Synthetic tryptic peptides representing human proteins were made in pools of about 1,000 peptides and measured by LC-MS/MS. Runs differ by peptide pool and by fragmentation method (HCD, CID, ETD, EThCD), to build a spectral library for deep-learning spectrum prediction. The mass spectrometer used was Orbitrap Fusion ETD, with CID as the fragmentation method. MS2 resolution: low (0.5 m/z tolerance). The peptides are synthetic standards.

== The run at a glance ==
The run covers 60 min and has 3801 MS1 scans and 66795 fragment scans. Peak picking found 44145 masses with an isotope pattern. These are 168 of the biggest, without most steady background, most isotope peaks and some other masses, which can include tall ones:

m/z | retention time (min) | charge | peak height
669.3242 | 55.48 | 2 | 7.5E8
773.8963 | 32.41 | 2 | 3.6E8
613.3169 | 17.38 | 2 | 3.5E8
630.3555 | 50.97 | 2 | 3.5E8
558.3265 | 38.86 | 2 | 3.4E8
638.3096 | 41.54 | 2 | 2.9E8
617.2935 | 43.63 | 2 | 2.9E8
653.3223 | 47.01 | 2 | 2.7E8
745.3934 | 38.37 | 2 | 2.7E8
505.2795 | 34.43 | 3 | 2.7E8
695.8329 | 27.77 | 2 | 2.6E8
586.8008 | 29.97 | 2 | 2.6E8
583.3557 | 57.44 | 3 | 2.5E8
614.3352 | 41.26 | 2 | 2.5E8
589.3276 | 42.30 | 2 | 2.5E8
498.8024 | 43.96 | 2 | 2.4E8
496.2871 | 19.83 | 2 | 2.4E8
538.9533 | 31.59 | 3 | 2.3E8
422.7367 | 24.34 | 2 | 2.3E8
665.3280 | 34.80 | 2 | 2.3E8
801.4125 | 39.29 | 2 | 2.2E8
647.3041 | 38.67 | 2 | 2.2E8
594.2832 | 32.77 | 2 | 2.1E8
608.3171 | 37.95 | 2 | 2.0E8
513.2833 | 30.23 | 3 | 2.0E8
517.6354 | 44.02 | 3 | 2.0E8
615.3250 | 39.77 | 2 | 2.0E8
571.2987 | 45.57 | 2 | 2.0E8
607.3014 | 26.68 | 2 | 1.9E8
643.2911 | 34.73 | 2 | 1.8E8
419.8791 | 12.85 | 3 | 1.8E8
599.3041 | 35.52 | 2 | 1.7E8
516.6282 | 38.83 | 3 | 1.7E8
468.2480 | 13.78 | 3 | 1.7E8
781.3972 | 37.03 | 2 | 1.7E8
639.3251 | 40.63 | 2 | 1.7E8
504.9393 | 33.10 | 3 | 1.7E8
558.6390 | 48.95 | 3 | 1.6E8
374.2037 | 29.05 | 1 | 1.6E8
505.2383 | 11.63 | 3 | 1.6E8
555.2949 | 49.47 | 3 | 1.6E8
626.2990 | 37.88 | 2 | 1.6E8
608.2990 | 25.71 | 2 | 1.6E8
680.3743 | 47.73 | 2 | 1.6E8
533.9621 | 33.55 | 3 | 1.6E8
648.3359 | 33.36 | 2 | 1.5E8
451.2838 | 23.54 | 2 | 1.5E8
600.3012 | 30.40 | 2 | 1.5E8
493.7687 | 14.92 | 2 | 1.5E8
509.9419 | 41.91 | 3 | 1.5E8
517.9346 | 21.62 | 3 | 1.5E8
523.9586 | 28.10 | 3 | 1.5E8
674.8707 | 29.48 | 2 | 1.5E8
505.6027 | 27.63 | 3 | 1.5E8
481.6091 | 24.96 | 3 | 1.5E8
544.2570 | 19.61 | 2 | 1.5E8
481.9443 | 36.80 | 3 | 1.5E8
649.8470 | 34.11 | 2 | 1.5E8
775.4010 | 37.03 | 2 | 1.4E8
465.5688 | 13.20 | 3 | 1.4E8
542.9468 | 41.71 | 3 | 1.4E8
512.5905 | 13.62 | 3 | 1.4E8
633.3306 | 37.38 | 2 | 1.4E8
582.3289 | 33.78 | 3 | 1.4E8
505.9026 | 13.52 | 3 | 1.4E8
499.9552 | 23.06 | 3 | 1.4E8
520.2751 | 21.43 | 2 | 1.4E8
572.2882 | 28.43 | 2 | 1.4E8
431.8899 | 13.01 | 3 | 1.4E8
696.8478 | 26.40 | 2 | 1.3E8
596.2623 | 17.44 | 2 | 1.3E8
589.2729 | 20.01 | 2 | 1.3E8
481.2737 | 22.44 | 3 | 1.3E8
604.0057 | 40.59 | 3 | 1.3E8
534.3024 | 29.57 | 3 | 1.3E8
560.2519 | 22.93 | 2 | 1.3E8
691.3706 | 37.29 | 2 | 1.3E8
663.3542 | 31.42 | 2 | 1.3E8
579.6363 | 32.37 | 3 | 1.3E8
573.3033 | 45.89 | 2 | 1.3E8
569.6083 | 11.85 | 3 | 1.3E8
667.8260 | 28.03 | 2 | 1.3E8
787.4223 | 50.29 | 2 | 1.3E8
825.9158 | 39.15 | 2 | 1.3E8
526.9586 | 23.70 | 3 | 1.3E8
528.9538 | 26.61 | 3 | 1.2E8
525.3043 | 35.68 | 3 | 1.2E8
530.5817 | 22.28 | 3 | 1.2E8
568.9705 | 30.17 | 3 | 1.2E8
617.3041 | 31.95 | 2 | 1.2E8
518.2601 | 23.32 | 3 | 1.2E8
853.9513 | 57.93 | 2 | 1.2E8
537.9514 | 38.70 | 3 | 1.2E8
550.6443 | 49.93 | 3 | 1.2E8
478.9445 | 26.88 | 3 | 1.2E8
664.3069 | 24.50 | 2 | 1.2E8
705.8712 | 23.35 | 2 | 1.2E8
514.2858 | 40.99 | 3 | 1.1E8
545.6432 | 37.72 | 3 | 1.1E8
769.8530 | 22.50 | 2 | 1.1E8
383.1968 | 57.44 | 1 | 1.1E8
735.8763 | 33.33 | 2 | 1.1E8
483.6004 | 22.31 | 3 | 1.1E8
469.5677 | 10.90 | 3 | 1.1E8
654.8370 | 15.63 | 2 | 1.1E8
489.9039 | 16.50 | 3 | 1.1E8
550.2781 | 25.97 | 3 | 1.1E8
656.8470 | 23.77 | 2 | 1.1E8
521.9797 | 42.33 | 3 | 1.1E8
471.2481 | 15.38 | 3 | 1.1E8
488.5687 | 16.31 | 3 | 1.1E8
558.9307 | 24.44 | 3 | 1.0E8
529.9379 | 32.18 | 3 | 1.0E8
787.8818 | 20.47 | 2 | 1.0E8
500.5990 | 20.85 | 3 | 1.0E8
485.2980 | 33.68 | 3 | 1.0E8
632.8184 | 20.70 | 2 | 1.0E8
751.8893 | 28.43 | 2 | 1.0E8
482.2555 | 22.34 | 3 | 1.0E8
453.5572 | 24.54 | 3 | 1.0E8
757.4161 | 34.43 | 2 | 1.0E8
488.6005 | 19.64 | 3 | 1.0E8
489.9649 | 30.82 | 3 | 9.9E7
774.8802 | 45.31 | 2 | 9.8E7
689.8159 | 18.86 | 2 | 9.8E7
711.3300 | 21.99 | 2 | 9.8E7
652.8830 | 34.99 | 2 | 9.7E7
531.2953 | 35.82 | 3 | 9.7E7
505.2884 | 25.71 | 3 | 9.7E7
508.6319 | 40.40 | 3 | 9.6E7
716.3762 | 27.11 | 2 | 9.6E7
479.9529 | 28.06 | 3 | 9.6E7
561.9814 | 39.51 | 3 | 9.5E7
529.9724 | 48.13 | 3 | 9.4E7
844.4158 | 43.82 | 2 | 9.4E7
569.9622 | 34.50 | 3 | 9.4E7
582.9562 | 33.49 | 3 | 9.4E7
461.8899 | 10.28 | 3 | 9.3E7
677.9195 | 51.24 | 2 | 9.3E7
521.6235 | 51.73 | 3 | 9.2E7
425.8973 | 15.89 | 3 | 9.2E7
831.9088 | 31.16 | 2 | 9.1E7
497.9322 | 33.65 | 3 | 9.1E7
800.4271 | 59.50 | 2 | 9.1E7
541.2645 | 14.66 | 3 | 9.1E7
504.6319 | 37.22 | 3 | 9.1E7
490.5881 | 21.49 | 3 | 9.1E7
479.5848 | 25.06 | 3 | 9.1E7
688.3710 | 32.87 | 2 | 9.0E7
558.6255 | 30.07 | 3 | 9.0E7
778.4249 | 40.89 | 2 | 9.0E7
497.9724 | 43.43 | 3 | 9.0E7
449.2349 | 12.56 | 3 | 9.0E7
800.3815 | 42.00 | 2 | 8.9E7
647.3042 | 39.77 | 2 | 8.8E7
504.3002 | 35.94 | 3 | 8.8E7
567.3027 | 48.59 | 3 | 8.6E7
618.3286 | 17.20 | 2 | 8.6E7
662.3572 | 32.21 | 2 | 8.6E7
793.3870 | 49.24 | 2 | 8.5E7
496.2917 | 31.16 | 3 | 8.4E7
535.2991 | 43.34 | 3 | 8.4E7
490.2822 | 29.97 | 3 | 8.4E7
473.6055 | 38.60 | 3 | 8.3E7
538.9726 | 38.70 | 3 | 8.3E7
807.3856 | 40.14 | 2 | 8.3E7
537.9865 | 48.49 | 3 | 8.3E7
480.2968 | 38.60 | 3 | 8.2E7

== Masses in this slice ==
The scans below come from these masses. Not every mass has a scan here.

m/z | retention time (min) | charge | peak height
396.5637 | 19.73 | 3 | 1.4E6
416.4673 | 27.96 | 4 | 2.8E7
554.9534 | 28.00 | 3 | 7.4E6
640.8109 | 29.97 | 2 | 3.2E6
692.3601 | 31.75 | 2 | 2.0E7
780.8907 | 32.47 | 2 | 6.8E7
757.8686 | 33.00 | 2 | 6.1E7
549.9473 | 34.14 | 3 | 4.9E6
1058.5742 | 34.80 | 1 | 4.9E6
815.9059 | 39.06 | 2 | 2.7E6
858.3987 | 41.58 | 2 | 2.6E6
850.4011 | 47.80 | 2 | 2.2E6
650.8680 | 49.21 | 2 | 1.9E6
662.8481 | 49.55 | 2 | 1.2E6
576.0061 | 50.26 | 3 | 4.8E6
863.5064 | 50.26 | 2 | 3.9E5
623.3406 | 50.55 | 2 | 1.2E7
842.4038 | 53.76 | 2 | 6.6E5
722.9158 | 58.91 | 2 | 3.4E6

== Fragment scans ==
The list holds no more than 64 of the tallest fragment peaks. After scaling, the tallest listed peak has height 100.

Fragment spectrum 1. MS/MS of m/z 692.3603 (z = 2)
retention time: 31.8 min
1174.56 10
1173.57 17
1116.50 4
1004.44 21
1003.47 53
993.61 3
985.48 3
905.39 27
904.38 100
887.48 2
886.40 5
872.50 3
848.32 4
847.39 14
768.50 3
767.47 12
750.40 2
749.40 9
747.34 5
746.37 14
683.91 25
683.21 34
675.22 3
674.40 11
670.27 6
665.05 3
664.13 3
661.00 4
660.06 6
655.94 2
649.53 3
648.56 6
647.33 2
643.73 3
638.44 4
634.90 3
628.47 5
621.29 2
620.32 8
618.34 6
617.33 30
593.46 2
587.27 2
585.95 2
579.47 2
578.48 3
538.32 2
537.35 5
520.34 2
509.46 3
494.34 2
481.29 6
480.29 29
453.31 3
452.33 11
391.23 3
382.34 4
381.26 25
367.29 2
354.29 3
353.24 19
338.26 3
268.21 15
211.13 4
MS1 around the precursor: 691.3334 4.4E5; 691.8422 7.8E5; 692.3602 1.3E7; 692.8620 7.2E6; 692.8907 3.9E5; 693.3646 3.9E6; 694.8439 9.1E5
Annotated peaks:
391.23  y3
617.33  y5
746.37  y6
847.39  y7
904.38  y8
1003.47  y9
1116.50  y10
1173.57  y11
211.13  b2
268.21  b3
381.26  b4
480.29  b5
537.35  b6
638.44  b7
767.47  b8
993.61  b10
886.40  y8-H2O
985.48  y9-H2O
620.32  b7-H2O
749.40  b8-H2O
353.24  a4
452.33  a5
509.46  a6
683.21  precursor-H2O++
382.34  b4 isotope
481.29  b5 isotope
538.32  b6 isotope
618.34  y5 isotope
621.29  b7-H2O isotope
747.34  y6 isotope
750.40  b8-H2O isotope
768.50  b8 isotope
848.32  y7 isotope
905.39  y8 isotope
1004.44  y9 isotope
1174.56  y11 isotope
Proposed peptide: PLGLVGTEPESER
Probability correct: 99%
Lower-ranked matches: none close

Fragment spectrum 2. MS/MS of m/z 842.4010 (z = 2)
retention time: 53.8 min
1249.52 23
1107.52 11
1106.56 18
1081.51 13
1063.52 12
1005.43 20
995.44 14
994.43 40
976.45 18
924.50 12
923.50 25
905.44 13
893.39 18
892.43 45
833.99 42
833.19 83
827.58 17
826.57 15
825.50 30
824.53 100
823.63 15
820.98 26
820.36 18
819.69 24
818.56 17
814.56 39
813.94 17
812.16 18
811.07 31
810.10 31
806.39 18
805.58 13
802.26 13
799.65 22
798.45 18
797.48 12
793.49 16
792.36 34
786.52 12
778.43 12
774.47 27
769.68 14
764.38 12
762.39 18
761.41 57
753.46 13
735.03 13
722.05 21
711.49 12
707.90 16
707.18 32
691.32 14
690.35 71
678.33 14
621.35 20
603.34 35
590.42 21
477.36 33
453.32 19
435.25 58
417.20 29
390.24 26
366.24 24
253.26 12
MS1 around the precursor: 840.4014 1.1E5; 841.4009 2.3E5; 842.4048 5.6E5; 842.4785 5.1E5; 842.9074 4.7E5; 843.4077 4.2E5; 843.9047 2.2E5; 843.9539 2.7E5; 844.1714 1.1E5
Annotated peaks:
417.20  y3
603.34  y4
690.35  y5
761.41  y6
892.43  y7
1005.43  y8
1106.56  y9
792.36  b7
923.50  b8
994.43  b9
1081.51  b10
774.47  b7-H2O
905.44  b8-H2O
976.45  b9-H2O
1063.52  b10-H2O
1249.52  b11-H2O
764.38  a7
833.19  precursor-H2O++
691.32  y5 isotope
762.39  y6 isotope
793.49  b7 isotope
893.39  y7 isotope
924.50  b8 isotope
995.44  b9 isotope
1107.52  y9 isotope
Proposed peptide: AFMDLTLMASWNQR
Probability correct: 99%
Lower-ranked matches: none close

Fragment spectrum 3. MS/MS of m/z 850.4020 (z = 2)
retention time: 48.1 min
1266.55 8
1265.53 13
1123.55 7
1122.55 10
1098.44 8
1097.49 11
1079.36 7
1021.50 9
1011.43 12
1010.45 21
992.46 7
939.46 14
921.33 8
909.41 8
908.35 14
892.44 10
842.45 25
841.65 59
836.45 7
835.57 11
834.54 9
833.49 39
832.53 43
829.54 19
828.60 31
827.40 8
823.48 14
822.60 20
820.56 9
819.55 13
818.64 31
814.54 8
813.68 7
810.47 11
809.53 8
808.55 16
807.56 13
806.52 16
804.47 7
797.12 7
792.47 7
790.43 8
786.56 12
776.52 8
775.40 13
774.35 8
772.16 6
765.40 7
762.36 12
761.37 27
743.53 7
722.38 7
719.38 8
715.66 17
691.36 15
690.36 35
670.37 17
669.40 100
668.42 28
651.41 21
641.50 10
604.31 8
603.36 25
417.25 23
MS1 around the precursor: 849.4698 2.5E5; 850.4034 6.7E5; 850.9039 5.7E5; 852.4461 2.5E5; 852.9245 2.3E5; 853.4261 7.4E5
Compared with scan 2, the neutral mass is about 16.00 Da heavier. Recurring here: scan 2's b7, y3, y4, y5 and y6. Moved by the same mass: scan 2's b8 to 939.46, b9 to 1010.45, b10 to 1097.49, y7 to 908.35, y8 to 1021.50.
Annotated peaks:
417.25  y3
603.36  y4
690.36  y5
761.37  y6
908.35  y7
1021.50  y8
1122.55  y9
792.47  b7
939.46  b8
1010.45  b9
1097.49  b10
743.53  y6-H2O
774.35  b7-H2O
921.33  b8-H2O
992.46  b9-H2O
1265.53  b11-H2O
651.41  a6
841.65  precursor-H2O++
604.31  y4 isotope
691.36  y5 isotope
762.36  y6 isotope
909.41  y7 isotope
1011.43  b9 isotope
1098.44  b10 isotope
1123.55  y9 isotope
1266.55  b11-H2O isotope
Proposed peptide: AFMDLTLM(ox)ASWNQR
Probability correct: 99%
Lower-ranked matches: none close

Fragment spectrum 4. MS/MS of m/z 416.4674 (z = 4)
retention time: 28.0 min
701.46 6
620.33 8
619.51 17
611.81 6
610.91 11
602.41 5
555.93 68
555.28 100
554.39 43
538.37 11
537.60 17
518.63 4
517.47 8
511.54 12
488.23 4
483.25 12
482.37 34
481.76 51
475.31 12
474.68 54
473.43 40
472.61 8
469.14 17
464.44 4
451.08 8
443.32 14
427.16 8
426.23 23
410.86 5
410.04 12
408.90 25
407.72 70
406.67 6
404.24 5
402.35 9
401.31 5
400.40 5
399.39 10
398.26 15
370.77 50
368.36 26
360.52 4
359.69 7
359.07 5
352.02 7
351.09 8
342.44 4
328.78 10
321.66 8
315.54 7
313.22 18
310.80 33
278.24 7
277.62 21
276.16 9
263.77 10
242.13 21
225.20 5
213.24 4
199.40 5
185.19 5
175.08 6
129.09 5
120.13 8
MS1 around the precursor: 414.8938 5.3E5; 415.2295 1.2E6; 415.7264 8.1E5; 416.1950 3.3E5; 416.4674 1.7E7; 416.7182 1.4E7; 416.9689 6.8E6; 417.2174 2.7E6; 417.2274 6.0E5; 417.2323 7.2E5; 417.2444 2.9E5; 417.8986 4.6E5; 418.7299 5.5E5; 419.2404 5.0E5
Annotated peaks:
175.08  y1
483.25  y4
310.80  y5++
368.36  y6++
481.76  y8++
321.66  y8+++
555.28  y9++
370.77  y9+++
474.68  y12+++
517.47  y13+++
242.13  b2
313.22  b3
554.39  b5
701.46  b6
225.20  b2-NH3
398.26  a4
426.23  y3 or b4
619.51  b11++ or y10++
120.13  imm. F
Proposed peptide: LQALQFQVDHGNHR
Probability correct: 99%
Lower-ranked matches: none close

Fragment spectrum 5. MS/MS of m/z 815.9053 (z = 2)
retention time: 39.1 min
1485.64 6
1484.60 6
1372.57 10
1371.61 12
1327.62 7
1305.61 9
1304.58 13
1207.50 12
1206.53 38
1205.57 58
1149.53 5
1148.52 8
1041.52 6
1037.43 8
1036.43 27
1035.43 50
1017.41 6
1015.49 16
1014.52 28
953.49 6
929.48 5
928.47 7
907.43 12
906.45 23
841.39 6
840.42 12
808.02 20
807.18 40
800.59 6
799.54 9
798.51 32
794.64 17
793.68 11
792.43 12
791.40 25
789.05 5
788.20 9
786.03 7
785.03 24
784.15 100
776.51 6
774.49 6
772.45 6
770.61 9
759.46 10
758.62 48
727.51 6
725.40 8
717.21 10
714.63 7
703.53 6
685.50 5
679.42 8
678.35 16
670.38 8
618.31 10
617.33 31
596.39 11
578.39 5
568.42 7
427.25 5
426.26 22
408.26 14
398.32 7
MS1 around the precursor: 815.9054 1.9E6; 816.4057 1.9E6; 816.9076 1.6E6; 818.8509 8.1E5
Annotated peaks:
678.35  y5
791.40  y6
906.45  y7
1035.43  y8
1148.52  y9
1205.57  y10
1304.58  y11
717.21  y12++
426.26  b4
596.39  b6
725.40  b7
840.42  b8
953.49  b9
1371.61  b12
1484.60  b13
774.49  y6-NH3
1017.41  y8-H2O
408.26  b4-H2O
578.39  b6-H2O
398.32  a4
568.42  a6
807.18  precursor-H2O++
427.25  b4 isotope
679.42  y5 isotope
792.43  y6 isotope
841.39  b8 isotope
907.43  y7 isotope
1036.43  y8 isotope
1149.53  y9 isotope
1206.53  y10 isotope
1305.61  y11 isotope
1372.57  b12 isotope
1485.64  b13 isotope
Proposed peptide: (pyro)-QSKVGIEDIC(cam)EEIK
Probability correct: 99%
Lower-ranked matches: none close

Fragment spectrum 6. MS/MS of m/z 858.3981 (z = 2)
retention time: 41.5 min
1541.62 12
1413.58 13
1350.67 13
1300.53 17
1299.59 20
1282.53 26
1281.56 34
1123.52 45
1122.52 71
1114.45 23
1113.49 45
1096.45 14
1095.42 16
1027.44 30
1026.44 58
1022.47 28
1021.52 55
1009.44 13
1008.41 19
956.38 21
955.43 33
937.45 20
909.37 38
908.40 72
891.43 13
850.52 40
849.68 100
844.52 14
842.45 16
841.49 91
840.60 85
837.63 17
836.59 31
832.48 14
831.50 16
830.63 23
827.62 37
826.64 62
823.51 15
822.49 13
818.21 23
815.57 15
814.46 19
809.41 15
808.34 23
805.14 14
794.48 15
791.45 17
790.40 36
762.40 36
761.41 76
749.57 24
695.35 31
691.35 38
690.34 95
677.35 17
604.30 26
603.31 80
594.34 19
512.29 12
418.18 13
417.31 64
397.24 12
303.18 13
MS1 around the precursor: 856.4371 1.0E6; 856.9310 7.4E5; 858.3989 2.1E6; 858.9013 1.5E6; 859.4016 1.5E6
Relative to scan 3, this peptide measures about 15.99 Da heavier. Recurring here: that scan's y3, y4, y5, y6, y7, y8 and y9. Shifted by that mass: that scan's b7 to 808.34, b8 to 955.43, b9 to 1026.44, b10 to 1113.49.
Annotated peaks:
303.18  y2
417.31  y3
603.31  y4
690.34  y5
761.41  y6
908.40  y7
1021.52  y8
1122.52  y9
1350.67  y11
749.57  y12++
594.34  b5
695.35  b6
808.34  b7
955.43  b8
1026.44  b9
1113.49  b10
1299.59  b11
1413.58  b12
1541.62  b13
891.43  y7-NH3
677.35  b6-H2O
790.40  b7-H2O
937.45  b8-H2O
1008.41  b9-H2O
1095.42  b10-H2O
1281.56  b11-H2O
849.68  precursor-H2O++
418.18  y3 isotope
604.30  y4 isotope
691.35  y5 isotope
762.40  y6 isotope
791.45  b7-H2O isotope
809.41  b7 isotope
909.37  y7 isotope
956.38  b8 isotope
1009.44  b9-H2O isotope
1022.47  y8 isotope
1027.44  b9 isotope
1096.45  b10-H2O isotope
1114.45  b10 isotope
1123.52  y9 isotope
1282.53  b11-H2O isotope
1300.53  b11 isotope
Proposed peptide: AFM(ox)DLTLM(ox)ASWNQR
Probability correct: 99%
Lower-ranked matches: none close

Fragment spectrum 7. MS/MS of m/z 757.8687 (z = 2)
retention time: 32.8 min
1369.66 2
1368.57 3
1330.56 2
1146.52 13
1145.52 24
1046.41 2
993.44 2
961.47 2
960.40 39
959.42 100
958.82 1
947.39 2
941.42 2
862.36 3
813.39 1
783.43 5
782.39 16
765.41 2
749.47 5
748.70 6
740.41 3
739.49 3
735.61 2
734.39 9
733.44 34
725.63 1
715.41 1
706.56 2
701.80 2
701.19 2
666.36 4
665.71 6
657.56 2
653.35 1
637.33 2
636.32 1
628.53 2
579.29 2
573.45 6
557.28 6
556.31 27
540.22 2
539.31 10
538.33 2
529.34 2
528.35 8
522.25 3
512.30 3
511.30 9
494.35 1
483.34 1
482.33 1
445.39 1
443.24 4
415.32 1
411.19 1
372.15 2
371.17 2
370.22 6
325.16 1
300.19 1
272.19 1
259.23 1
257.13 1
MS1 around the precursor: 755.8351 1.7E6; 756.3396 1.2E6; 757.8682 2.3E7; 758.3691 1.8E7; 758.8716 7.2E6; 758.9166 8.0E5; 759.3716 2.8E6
Annotated peaks:
522.25  y4
579.29  y5
733.44  y7
959.42  y9
1145.52  y10
573.45  y10++
370.22  b4
556.31  b5
782.39  b7
993.44  b10
1368.57  b13
941.42  y9-H2O
538.33  b5-H2O
539.31  b5-NH3
765.41  b7-NH3
528.35  a5
371.17  b4 isotope
540.22  b5-NH3 isotope
557.28  b5 isotope
734.39  y7 isotope
783.43  b7 isotope
960.40  y9 isotope
1146.52  y10 isotope
1369.66  b13 isotope
Proposed peptide: LAGQWPEPGGPYDK
Probability correct: 99%
Lower-ranked matches: none close

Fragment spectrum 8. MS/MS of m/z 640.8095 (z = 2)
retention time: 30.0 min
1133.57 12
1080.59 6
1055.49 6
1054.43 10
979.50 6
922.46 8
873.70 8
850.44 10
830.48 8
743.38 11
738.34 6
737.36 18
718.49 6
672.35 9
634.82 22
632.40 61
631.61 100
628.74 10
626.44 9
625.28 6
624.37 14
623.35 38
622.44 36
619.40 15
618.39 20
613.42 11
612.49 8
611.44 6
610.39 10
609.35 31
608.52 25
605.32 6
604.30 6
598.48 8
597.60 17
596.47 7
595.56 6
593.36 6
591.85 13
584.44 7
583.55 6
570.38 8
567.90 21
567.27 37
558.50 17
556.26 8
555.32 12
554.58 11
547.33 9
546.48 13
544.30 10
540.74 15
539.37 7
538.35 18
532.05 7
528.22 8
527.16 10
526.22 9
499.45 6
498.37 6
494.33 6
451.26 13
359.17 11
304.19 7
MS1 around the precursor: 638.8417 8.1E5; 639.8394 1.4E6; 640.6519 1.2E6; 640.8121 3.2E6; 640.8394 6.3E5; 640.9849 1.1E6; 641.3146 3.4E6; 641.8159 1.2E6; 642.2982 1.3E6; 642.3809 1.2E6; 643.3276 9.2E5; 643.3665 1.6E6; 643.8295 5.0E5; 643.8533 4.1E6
Annotated peaks:
304.19  y2
451.26  y3
538.35  y4
609.35  y5
737.36  y6
850.44  y7
979.50  y8
1080.59  y9
540.74  y9++
605.32  y10++
544.30  b5
672.35  b6
743.38  b7
830.48  b8
1133.57  b10
567.27  b10++
526.22  b5-H2O
631.61  precursor-H2O++
539.37  y4 isotope
610.39  y5 isotope
738.34  y6 isotope
Proposed peptide: AETELQASFRE
Probability correct: 99%
Lower-ranked matches: none close

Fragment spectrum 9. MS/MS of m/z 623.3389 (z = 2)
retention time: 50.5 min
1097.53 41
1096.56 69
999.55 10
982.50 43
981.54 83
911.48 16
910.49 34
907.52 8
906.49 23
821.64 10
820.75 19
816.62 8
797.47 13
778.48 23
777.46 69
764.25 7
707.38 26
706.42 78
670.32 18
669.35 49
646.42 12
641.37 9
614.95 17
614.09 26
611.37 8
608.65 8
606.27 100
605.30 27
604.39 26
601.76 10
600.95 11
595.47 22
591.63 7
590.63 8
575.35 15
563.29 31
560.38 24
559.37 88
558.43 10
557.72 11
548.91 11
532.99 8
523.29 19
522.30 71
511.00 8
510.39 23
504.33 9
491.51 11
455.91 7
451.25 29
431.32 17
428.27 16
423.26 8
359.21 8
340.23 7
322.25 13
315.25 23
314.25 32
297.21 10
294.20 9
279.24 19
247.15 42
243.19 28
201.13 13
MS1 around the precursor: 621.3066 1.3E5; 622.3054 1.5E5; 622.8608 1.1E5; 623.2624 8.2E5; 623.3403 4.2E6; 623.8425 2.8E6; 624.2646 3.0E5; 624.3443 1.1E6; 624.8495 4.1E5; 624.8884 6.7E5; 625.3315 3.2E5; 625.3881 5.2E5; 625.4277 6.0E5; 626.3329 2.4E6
Annotated peaks:
247.15  y2
431.32  y4
559.37  y5
706.42  y6
777.46  y7
906.49  y8
510.39  y9++
340.23  b3
999.55  b9
322.25  b3-H2O
451.25  b4-H2O
522.30  b5-H2O
669.35  b6-H2O
797.47  b7-H2O
910.49  b8-H2O
455.91  b8-H2O++
981.54  b9-H2O
1096.56  b10-H2O
523.29  b5-H2O isotope
560.38  y5 isotope
670.32  b6-H2O isotope
707.38  y6 isotope
778.48  y7 isotope
907.52  y8 isotope
982.50  b9-H2O isotope
1097.53  b10-H2O isotope
Proposed peptide: EPLEAFKLADL
Probability correct: 99%
Lower-ranked matches: none close

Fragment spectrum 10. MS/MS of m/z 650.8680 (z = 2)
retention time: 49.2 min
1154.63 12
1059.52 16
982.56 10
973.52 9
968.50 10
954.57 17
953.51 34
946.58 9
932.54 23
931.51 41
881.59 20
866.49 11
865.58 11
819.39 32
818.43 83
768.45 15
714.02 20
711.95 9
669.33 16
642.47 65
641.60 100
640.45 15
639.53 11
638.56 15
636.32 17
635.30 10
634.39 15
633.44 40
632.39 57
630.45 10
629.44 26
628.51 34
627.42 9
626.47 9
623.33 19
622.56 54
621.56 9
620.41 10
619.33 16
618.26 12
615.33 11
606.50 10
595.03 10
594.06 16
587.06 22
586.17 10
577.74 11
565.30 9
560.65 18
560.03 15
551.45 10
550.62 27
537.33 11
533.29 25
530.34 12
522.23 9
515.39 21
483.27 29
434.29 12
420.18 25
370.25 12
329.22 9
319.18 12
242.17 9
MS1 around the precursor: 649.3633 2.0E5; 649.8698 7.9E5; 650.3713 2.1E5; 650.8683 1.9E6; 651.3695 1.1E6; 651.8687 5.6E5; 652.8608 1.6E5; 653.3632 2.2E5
Annotated peaks:
319.18  y3
420.18  y4
533.29  y5
632.39  y6
818.43  y7
931.51  y8
1059.52  y9
530.34  y9++
587.06  y10++
242.17  b3
370.25  b4
483.27  b5
669.33  b6
768.45  b7
881.59  b8
982.56  b9
1154.63  b11
615.33  y6-NH3 or y11++
641.60  precursor-H2O++
819.39  y7 isotope
932.54  y8 isotope
Proposed peptide: AGIQLWVLTGDK
Probability correct: 95%
Lower-ranked matches: none close

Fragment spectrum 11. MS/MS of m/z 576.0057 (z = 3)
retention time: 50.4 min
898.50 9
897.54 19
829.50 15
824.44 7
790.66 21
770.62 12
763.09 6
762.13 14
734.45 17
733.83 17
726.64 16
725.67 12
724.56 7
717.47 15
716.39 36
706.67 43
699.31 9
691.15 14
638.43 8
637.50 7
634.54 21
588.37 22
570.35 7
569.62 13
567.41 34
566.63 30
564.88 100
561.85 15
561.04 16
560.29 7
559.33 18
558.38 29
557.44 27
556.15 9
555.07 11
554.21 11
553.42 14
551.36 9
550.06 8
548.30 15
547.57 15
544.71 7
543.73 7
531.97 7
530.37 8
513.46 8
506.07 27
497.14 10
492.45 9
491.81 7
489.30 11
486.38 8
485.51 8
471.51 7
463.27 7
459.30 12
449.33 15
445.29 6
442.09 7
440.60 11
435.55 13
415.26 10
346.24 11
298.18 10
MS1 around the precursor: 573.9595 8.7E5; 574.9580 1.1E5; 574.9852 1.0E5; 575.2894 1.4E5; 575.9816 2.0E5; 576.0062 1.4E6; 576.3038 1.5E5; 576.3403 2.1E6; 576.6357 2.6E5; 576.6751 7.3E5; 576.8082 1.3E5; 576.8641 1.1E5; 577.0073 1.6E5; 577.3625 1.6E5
Annotated peaks:
346.24  y3
459.30  y4
588.37  y5
716.39  y6
829.50  y7
415.26  y7++
706.67  y12++
770.62  y13++
897.54  b7
449.33  b7++
506.07  b8++
634.54  b10++
691.15  b11++
726.64  b12++
790.66  b13++
567.41  b4-NH3
717.47  y6 isotope
898.50  b7 isotope
Proposed peptide: WQLRSLLLQELAQK
Probability correct: 99%
Lower-ranked matches: none close

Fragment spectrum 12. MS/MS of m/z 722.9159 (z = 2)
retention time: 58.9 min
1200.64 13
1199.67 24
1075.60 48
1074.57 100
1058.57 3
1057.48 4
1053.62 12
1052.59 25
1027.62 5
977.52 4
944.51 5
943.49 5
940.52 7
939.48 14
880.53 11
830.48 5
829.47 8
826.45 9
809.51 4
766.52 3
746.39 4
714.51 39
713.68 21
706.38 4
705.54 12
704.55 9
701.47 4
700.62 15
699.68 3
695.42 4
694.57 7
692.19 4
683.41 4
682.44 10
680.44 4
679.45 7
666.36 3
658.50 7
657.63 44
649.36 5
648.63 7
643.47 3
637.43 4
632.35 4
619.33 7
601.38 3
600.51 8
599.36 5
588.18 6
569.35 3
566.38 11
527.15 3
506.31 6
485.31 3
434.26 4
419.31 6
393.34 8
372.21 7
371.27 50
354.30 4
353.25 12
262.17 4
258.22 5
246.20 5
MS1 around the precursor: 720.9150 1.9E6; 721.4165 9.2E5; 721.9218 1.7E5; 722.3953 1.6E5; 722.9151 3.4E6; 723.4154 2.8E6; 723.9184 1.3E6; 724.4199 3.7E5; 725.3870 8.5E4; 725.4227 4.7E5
Annotated peaks:
246.20  y2
393.34  y3
506.31  y4
619.33  y5
766.52  y6
880.53  y7
977.52  y8
1074.57  y9
258.22  b2
371.27  b3
679.45  b6
826.45  b7
939.48  b8
1052.59  b9
1199.67  b10
600.51  b10++
657.63  b11++
353.25  b3-H2O
809.51  b7-NH3
713.68  precursor-H2O++
372.21  b3 isotope
940.52  b8 isotope
1053.62  b9 isotope
1075.60  y9 isotope
1200.64  b10 isotope
Proposed peptide: KEIPPNFLLFNL
Probability correct: 99%
Lower-ranked matches: none close

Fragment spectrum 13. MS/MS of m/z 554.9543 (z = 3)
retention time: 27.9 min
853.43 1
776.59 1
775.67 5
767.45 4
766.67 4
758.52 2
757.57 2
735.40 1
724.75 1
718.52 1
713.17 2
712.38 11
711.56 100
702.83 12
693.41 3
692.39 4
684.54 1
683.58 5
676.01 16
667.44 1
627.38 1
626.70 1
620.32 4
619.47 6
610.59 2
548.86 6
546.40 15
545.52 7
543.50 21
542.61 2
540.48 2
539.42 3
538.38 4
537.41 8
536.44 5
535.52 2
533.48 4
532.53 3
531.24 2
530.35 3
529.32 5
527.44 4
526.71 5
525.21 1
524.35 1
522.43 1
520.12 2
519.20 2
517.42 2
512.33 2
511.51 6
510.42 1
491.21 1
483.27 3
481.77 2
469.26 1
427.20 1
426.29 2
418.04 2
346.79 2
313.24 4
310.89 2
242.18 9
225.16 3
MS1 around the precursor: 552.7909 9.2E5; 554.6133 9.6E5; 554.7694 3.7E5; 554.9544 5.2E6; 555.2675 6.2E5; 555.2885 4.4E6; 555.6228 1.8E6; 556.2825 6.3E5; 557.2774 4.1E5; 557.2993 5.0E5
Same neutral mass as scan 4, at another charge and at about the same time. Recurring here: that scan's b2, b3 and y4.
Annotated peaks:
483.27  y4
676.01  y11++
711.56  y12++
775.67  y13++
242.18  b2
313.24  b3
546.40  y9-H2O++
225.16  b2-NH3
537.41  b5-NH3
702.83  y12-NH3++ or y12-H2O++
538.38  b5-NH3 isotope
Proposed peptide: LQALQFQVDHGNHR
Probability correct: 99%
Lower-ranked matches: none close

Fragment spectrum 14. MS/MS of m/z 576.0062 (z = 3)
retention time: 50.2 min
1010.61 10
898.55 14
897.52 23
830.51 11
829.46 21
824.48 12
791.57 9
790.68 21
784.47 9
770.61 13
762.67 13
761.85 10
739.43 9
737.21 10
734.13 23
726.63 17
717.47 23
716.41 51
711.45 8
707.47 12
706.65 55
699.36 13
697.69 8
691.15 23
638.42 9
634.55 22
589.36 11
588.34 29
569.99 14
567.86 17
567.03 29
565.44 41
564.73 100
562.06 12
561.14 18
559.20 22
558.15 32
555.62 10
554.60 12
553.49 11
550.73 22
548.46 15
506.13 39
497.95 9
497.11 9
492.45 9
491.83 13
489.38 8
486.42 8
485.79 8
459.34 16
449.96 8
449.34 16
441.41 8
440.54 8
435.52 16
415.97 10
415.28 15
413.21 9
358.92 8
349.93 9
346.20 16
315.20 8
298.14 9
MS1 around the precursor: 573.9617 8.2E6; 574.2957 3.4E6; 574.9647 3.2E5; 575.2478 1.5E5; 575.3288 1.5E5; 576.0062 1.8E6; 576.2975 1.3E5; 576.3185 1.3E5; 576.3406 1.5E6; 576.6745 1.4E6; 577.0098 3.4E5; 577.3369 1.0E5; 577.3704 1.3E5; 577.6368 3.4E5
The same precursor as scan 11 and at about the same time. The peaks in common include that scan's y3, y4, y5, y6, y7, y7++, y12++ and y13++.
Annotated peaks:
346.20  y3
459.34  y4
588.34  y5
716.41  y6
829.46  y7
415.28  y7++
706.65  y12++
770.61  y13++
315.20  b2
784.47  b6
897.52  b7
449.34  b7++
1010.61  b8
506.13  b8++
634.55  b10++
691.15  b11++
726.63  b12++
790.68  b13++
699.36  y6-NH3
298.14  b2-NH3
440.54  b7-H2O++
589.36  y5 isotope
717.47  y6 isotope
830.51  y7 isotope
898.55  b7 isotope
Proposed peptide: WQLRSLLLQELAQK
Probability correct: 99%
Lower-ranked matches: none close

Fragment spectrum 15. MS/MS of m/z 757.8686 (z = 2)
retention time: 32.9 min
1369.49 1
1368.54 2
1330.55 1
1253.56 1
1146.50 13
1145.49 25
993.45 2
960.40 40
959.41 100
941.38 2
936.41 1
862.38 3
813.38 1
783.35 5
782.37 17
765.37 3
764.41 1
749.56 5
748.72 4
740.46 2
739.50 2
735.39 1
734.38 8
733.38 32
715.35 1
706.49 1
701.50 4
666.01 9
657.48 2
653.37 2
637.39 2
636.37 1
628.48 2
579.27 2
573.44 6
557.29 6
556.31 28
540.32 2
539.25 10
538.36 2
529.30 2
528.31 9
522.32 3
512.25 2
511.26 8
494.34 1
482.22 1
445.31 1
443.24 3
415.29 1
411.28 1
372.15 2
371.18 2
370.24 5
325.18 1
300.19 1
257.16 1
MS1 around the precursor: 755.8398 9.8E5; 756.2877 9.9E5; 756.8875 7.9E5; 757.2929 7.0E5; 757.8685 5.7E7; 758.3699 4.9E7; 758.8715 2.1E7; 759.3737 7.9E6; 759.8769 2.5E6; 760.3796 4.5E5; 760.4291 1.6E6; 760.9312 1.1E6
Same precursor as scan 7 and at about the same time. The peaks in common include scan 7's b10, b13, y4, y5, y7, y9, y10 and y10++.
Annotated peaks:
522.32  y4
579.27  y5
733.38  y7
959.41  y9
1145.49  y10
573.44  y10++
666.01  y12++
701.50  y13++
370.24  b4
556.31  b5
782.37  b7
936.41  b9
993.45  b10
1253.56  b12
1368.54  b13
539.25  b5-NH3
765.37  b7-NH3
528.31  a5
748.72  precursor-H2O++
540.32  b5-NH3 isotope
557.29  b5 isotope
734.38  y7 isotope
783.35  b7 isotope
960.40  y9 isotope
1146.50  y10 isotope
1369.49  b13 isotope
Proposed peptide: LAGQWPEPGGPYDK
Probability correct: 99%
Lower-ranked matches: none close

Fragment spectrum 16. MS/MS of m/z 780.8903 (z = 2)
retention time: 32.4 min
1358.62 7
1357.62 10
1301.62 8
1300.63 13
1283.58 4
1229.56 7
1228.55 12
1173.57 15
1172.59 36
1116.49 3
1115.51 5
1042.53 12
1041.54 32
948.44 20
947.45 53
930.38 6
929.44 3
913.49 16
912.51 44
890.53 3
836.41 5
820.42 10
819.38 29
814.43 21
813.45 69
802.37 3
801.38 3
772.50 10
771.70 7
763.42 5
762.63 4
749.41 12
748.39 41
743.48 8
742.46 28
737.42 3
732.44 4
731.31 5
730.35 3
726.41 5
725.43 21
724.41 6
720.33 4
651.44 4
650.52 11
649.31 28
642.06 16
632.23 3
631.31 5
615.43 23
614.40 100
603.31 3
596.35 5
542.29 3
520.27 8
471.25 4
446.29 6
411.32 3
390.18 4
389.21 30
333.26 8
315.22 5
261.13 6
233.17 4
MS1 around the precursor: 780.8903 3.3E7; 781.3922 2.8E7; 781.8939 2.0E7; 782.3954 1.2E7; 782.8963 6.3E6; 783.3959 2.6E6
Annotated peaks: no assignments
Proposed peptide: no reliable match

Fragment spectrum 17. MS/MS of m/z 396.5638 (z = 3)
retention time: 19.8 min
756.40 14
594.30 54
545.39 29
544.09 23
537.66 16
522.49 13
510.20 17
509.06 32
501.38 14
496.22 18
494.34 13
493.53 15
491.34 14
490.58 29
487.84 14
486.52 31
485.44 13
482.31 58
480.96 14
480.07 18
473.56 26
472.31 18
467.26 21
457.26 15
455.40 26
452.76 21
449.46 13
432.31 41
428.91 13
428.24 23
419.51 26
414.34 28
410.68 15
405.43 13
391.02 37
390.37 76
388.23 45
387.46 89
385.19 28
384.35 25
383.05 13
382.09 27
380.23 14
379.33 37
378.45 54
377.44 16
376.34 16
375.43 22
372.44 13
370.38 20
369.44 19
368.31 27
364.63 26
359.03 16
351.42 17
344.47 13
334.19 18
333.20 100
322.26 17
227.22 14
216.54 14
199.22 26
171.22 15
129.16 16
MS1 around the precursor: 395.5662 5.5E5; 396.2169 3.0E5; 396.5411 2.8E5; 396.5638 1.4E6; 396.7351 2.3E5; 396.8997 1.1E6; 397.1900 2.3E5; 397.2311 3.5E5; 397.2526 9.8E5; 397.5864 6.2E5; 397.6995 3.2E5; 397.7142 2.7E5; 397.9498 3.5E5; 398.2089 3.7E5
Annotated peaks: no assignments
Proposed peptide: none found

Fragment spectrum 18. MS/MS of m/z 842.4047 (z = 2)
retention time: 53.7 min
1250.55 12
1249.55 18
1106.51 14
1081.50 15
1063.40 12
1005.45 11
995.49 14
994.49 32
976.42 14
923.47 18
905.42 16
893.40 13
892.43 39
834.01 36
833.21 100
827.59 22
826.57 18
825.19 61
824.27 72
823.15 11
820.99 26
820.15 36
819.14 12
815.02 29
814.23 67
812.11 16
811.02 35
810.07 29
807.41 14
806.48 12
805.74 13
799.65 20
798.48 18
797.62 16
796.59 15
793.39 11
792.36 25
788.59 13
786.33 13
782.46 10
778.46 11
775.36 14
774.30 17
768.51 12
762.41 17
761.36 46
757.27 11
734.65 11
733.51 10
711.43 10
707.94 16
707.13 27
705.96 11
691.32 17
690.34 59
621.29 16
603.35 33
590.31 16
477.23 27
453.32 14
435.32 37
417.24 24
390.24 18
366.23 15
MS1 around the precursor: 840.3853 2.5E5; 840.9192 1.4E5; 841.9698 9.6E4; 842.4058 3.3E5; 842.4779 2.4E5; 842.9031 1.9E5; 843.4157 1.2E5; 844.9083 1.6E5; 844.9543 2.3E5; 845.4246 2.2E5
Same precursor as scan 2 and at about the same time. Shared peaks include scan 2's b10, y3, y4, y5, y6, y7, y8 and y9.
Annotated peaks:
417.24  y3
603.35  y4
690.34  y5
761.36  y6
892.43  y7
1005.45  y8
1106.51  y9
733.51  y12++
792.36  b7
923.47  b8
994.49  b9
1081.50  b10
905.42  b8-H2O
976.42  b9-H2O
1249.55  b11-H2O
833.21  precursor-H2O++
691.32  y5 isotope
762.41  y6 isotope
793.39  b7 isotope
893.40  y7 isotope
995.49  b9 isotope
1250.55  b11-H2O isotope
Proposed peptide: AFMDLTLMASWNQR
Probability correct: 99%
Lower-ranked matches: none close

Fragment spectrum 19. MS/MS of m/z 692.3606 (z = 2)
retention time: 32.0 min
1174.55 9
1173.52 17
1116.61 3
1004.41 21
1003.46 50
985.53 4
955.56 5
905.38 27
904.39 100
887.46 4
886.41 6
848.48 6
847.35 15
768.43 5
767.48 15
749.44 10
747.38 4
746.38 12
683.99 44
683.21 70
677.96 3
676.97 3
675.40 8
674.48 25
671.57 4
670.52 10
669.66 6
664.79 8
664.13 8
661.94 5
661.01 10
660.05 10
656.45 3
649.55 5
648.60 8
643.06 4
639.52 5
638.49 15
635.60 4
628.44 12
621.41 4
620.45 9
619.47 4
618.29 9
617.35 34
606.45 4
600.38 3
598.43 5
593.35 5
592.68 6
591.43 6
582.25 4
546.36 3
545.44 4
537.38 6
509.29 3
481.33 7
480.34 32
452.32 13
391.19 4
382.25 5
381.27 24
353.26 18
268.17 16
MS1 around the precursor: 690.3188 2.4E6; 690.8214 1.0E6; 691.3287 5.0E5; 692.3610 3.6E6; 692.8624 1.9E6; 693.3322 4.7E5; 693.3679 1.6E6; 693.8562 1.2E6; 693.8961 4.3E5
Same precursor as scan 1 and at about the same time. Recurring here: that scan's y3, y5, y6, y7, y8, y9, y10 and y11.
Annotated peaks:
391.19  y3
617.35  y5
746.38  y6
847.35  y7
904.39  y8
1003.46  y9
1116.61  y10
1173.52  y11
268.17  b3
381.27  b4
480.34  b5
537.38  b6
638.49  b7
767.48  b8
886.41  y8-H2O
985.53  y9-H2O
620.45  b7-H2O
749.44  b8-H2O
353.26  a4
452.32  a5
683.21  precursor-H2O++
382.25  b4 isotope
481.33  b5 isotope
618.29  y5 isotope
621.41  b7-H2O isotope
639.52  b7 isotope
747.38  y6 isotope
768.43  b8 isotope
848.48  y7 isotope
905.38  y8 isotope
1004.41  y9 isotope
1174.55  y11 isotope
Proposed peptide: PLGLVGTEPESER
Probability correct: 99%
Lower-ranked matches: none close

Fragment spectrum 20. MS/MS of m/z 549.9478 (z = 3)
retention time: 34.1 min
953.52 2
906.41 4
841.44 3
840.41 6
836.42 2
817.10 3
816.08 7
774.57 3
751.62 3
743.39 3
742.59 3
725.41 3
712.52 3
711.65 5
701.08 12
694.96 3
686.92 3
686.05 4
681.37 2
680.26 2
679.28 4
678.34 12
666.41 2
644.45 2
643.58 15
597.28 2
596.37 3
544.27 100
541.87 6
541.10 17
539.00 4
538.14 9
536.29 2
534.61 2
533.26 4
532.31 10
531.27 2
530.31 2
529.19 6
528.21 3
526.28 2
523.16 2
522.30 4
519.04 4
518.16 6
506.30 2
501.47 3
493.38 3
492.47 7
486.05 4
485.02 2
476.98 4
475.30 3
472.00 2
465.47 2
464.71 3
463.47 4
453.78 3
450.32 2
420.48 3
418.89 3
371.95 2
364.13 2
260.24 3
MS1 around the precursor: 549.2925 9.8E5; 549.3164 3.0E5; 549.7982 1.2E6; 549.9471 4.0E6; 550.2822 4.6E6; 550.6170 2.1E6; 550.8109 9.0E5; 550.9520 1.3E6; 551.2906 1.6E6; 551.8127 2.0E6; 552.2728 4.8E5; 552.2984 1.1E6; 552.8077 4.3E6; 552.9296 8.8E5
Annotated peaks:
260.24  y2
678.34  y5
906.41  y7
544.27  precursor-H2O+++
679.28  y5 isotope
Proposed peptide: QSKVGIEDIC(cam)EEIK
Probability correct: 90%
Lower-ranked matches: none close

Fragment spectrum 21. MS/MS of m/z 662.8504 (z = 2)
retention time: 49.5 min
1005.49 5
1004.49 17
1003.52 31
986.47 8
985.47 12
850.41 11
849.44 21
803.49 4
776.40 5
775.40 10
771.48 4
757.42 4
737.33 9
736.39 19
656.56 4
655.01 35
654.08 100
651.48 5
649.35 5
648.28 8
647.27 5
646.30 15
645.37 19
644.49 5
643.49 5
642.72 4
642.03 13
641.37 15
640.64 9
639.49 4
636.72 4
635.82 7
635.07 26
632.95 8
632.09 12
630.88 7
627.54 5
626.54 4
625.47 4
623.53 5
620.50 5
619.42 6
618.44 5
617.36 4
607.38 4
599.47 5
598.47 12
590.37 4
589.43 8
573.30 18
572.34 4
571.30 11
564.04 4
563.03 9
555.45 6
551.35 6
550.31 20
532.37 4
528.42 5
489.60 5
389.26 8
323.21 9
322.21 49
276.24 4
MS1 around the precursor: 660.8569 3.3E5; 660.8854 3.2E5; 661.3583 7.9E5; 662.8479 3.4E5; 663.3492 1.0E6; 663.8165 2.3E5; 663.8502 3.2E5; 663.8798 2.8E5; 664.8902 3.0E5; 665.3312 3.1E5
Annotated peaks:
322.21  y2
550.31  y4
736.39  y6
849.44  y7
563.03  y9++
598.47  y10++
589.43  b5
775.40  b7
1003.52  b9
532.37  y4-H2O
648.28  y5-NH3
571.30  b5-H2O
757.42  b7-H2O
985.47  b9-H2O
654.08  precursor-H2O++
551.35  y4 isotope
590.37  b5 isotope
737.33  y6 isotope
776.40  b7 isotope
850.41  y7 isotope
1004.49  b9 isotope
Proposed peptide: EAFKLADLDFR
Probability correct: 99%
Lower-ranked matches: none close

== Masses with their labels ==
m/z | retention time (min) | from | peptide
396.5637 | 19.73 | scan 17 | no label
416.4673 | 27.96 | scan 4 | LQALQFQVDHGNHR
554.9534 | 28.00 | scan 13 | LQALQFQVDHGNHR
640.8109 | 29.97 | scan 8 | AETELQASFRE
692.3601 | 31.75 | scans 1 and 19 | PLGLVGTEPESER
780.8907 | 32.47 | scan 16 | no label
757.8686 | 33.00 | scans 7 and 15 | LAGQWPEPGGPYDK
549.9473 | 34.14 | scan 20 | QSKVGIEDIC(cam)EEIK
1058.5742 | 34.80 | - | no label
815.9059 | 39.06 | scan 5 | (pyro)-QSKVGIEDIC(cam)EEIK
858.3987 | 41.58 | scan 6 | AFM(ox)DLTLM(ox)ASWNQR
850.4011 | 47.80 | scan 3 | AFMDLTLM(ox)ASWNQR
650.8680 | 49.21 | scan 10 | AGIQLWVLTGDK
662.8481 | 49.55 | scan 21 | EAFKLADLDFR
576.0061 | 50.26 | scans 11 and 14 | WQLRSLLLQELAQK
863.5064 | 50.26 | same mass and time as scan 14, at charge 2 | WQLRSLLLQELAQK
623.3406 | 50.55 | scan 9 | EPLEAFKLADL
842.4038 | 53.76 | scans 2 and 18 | AFMDLTLMASWNQR
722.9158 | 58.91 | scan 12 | KEIPPNFLLFNL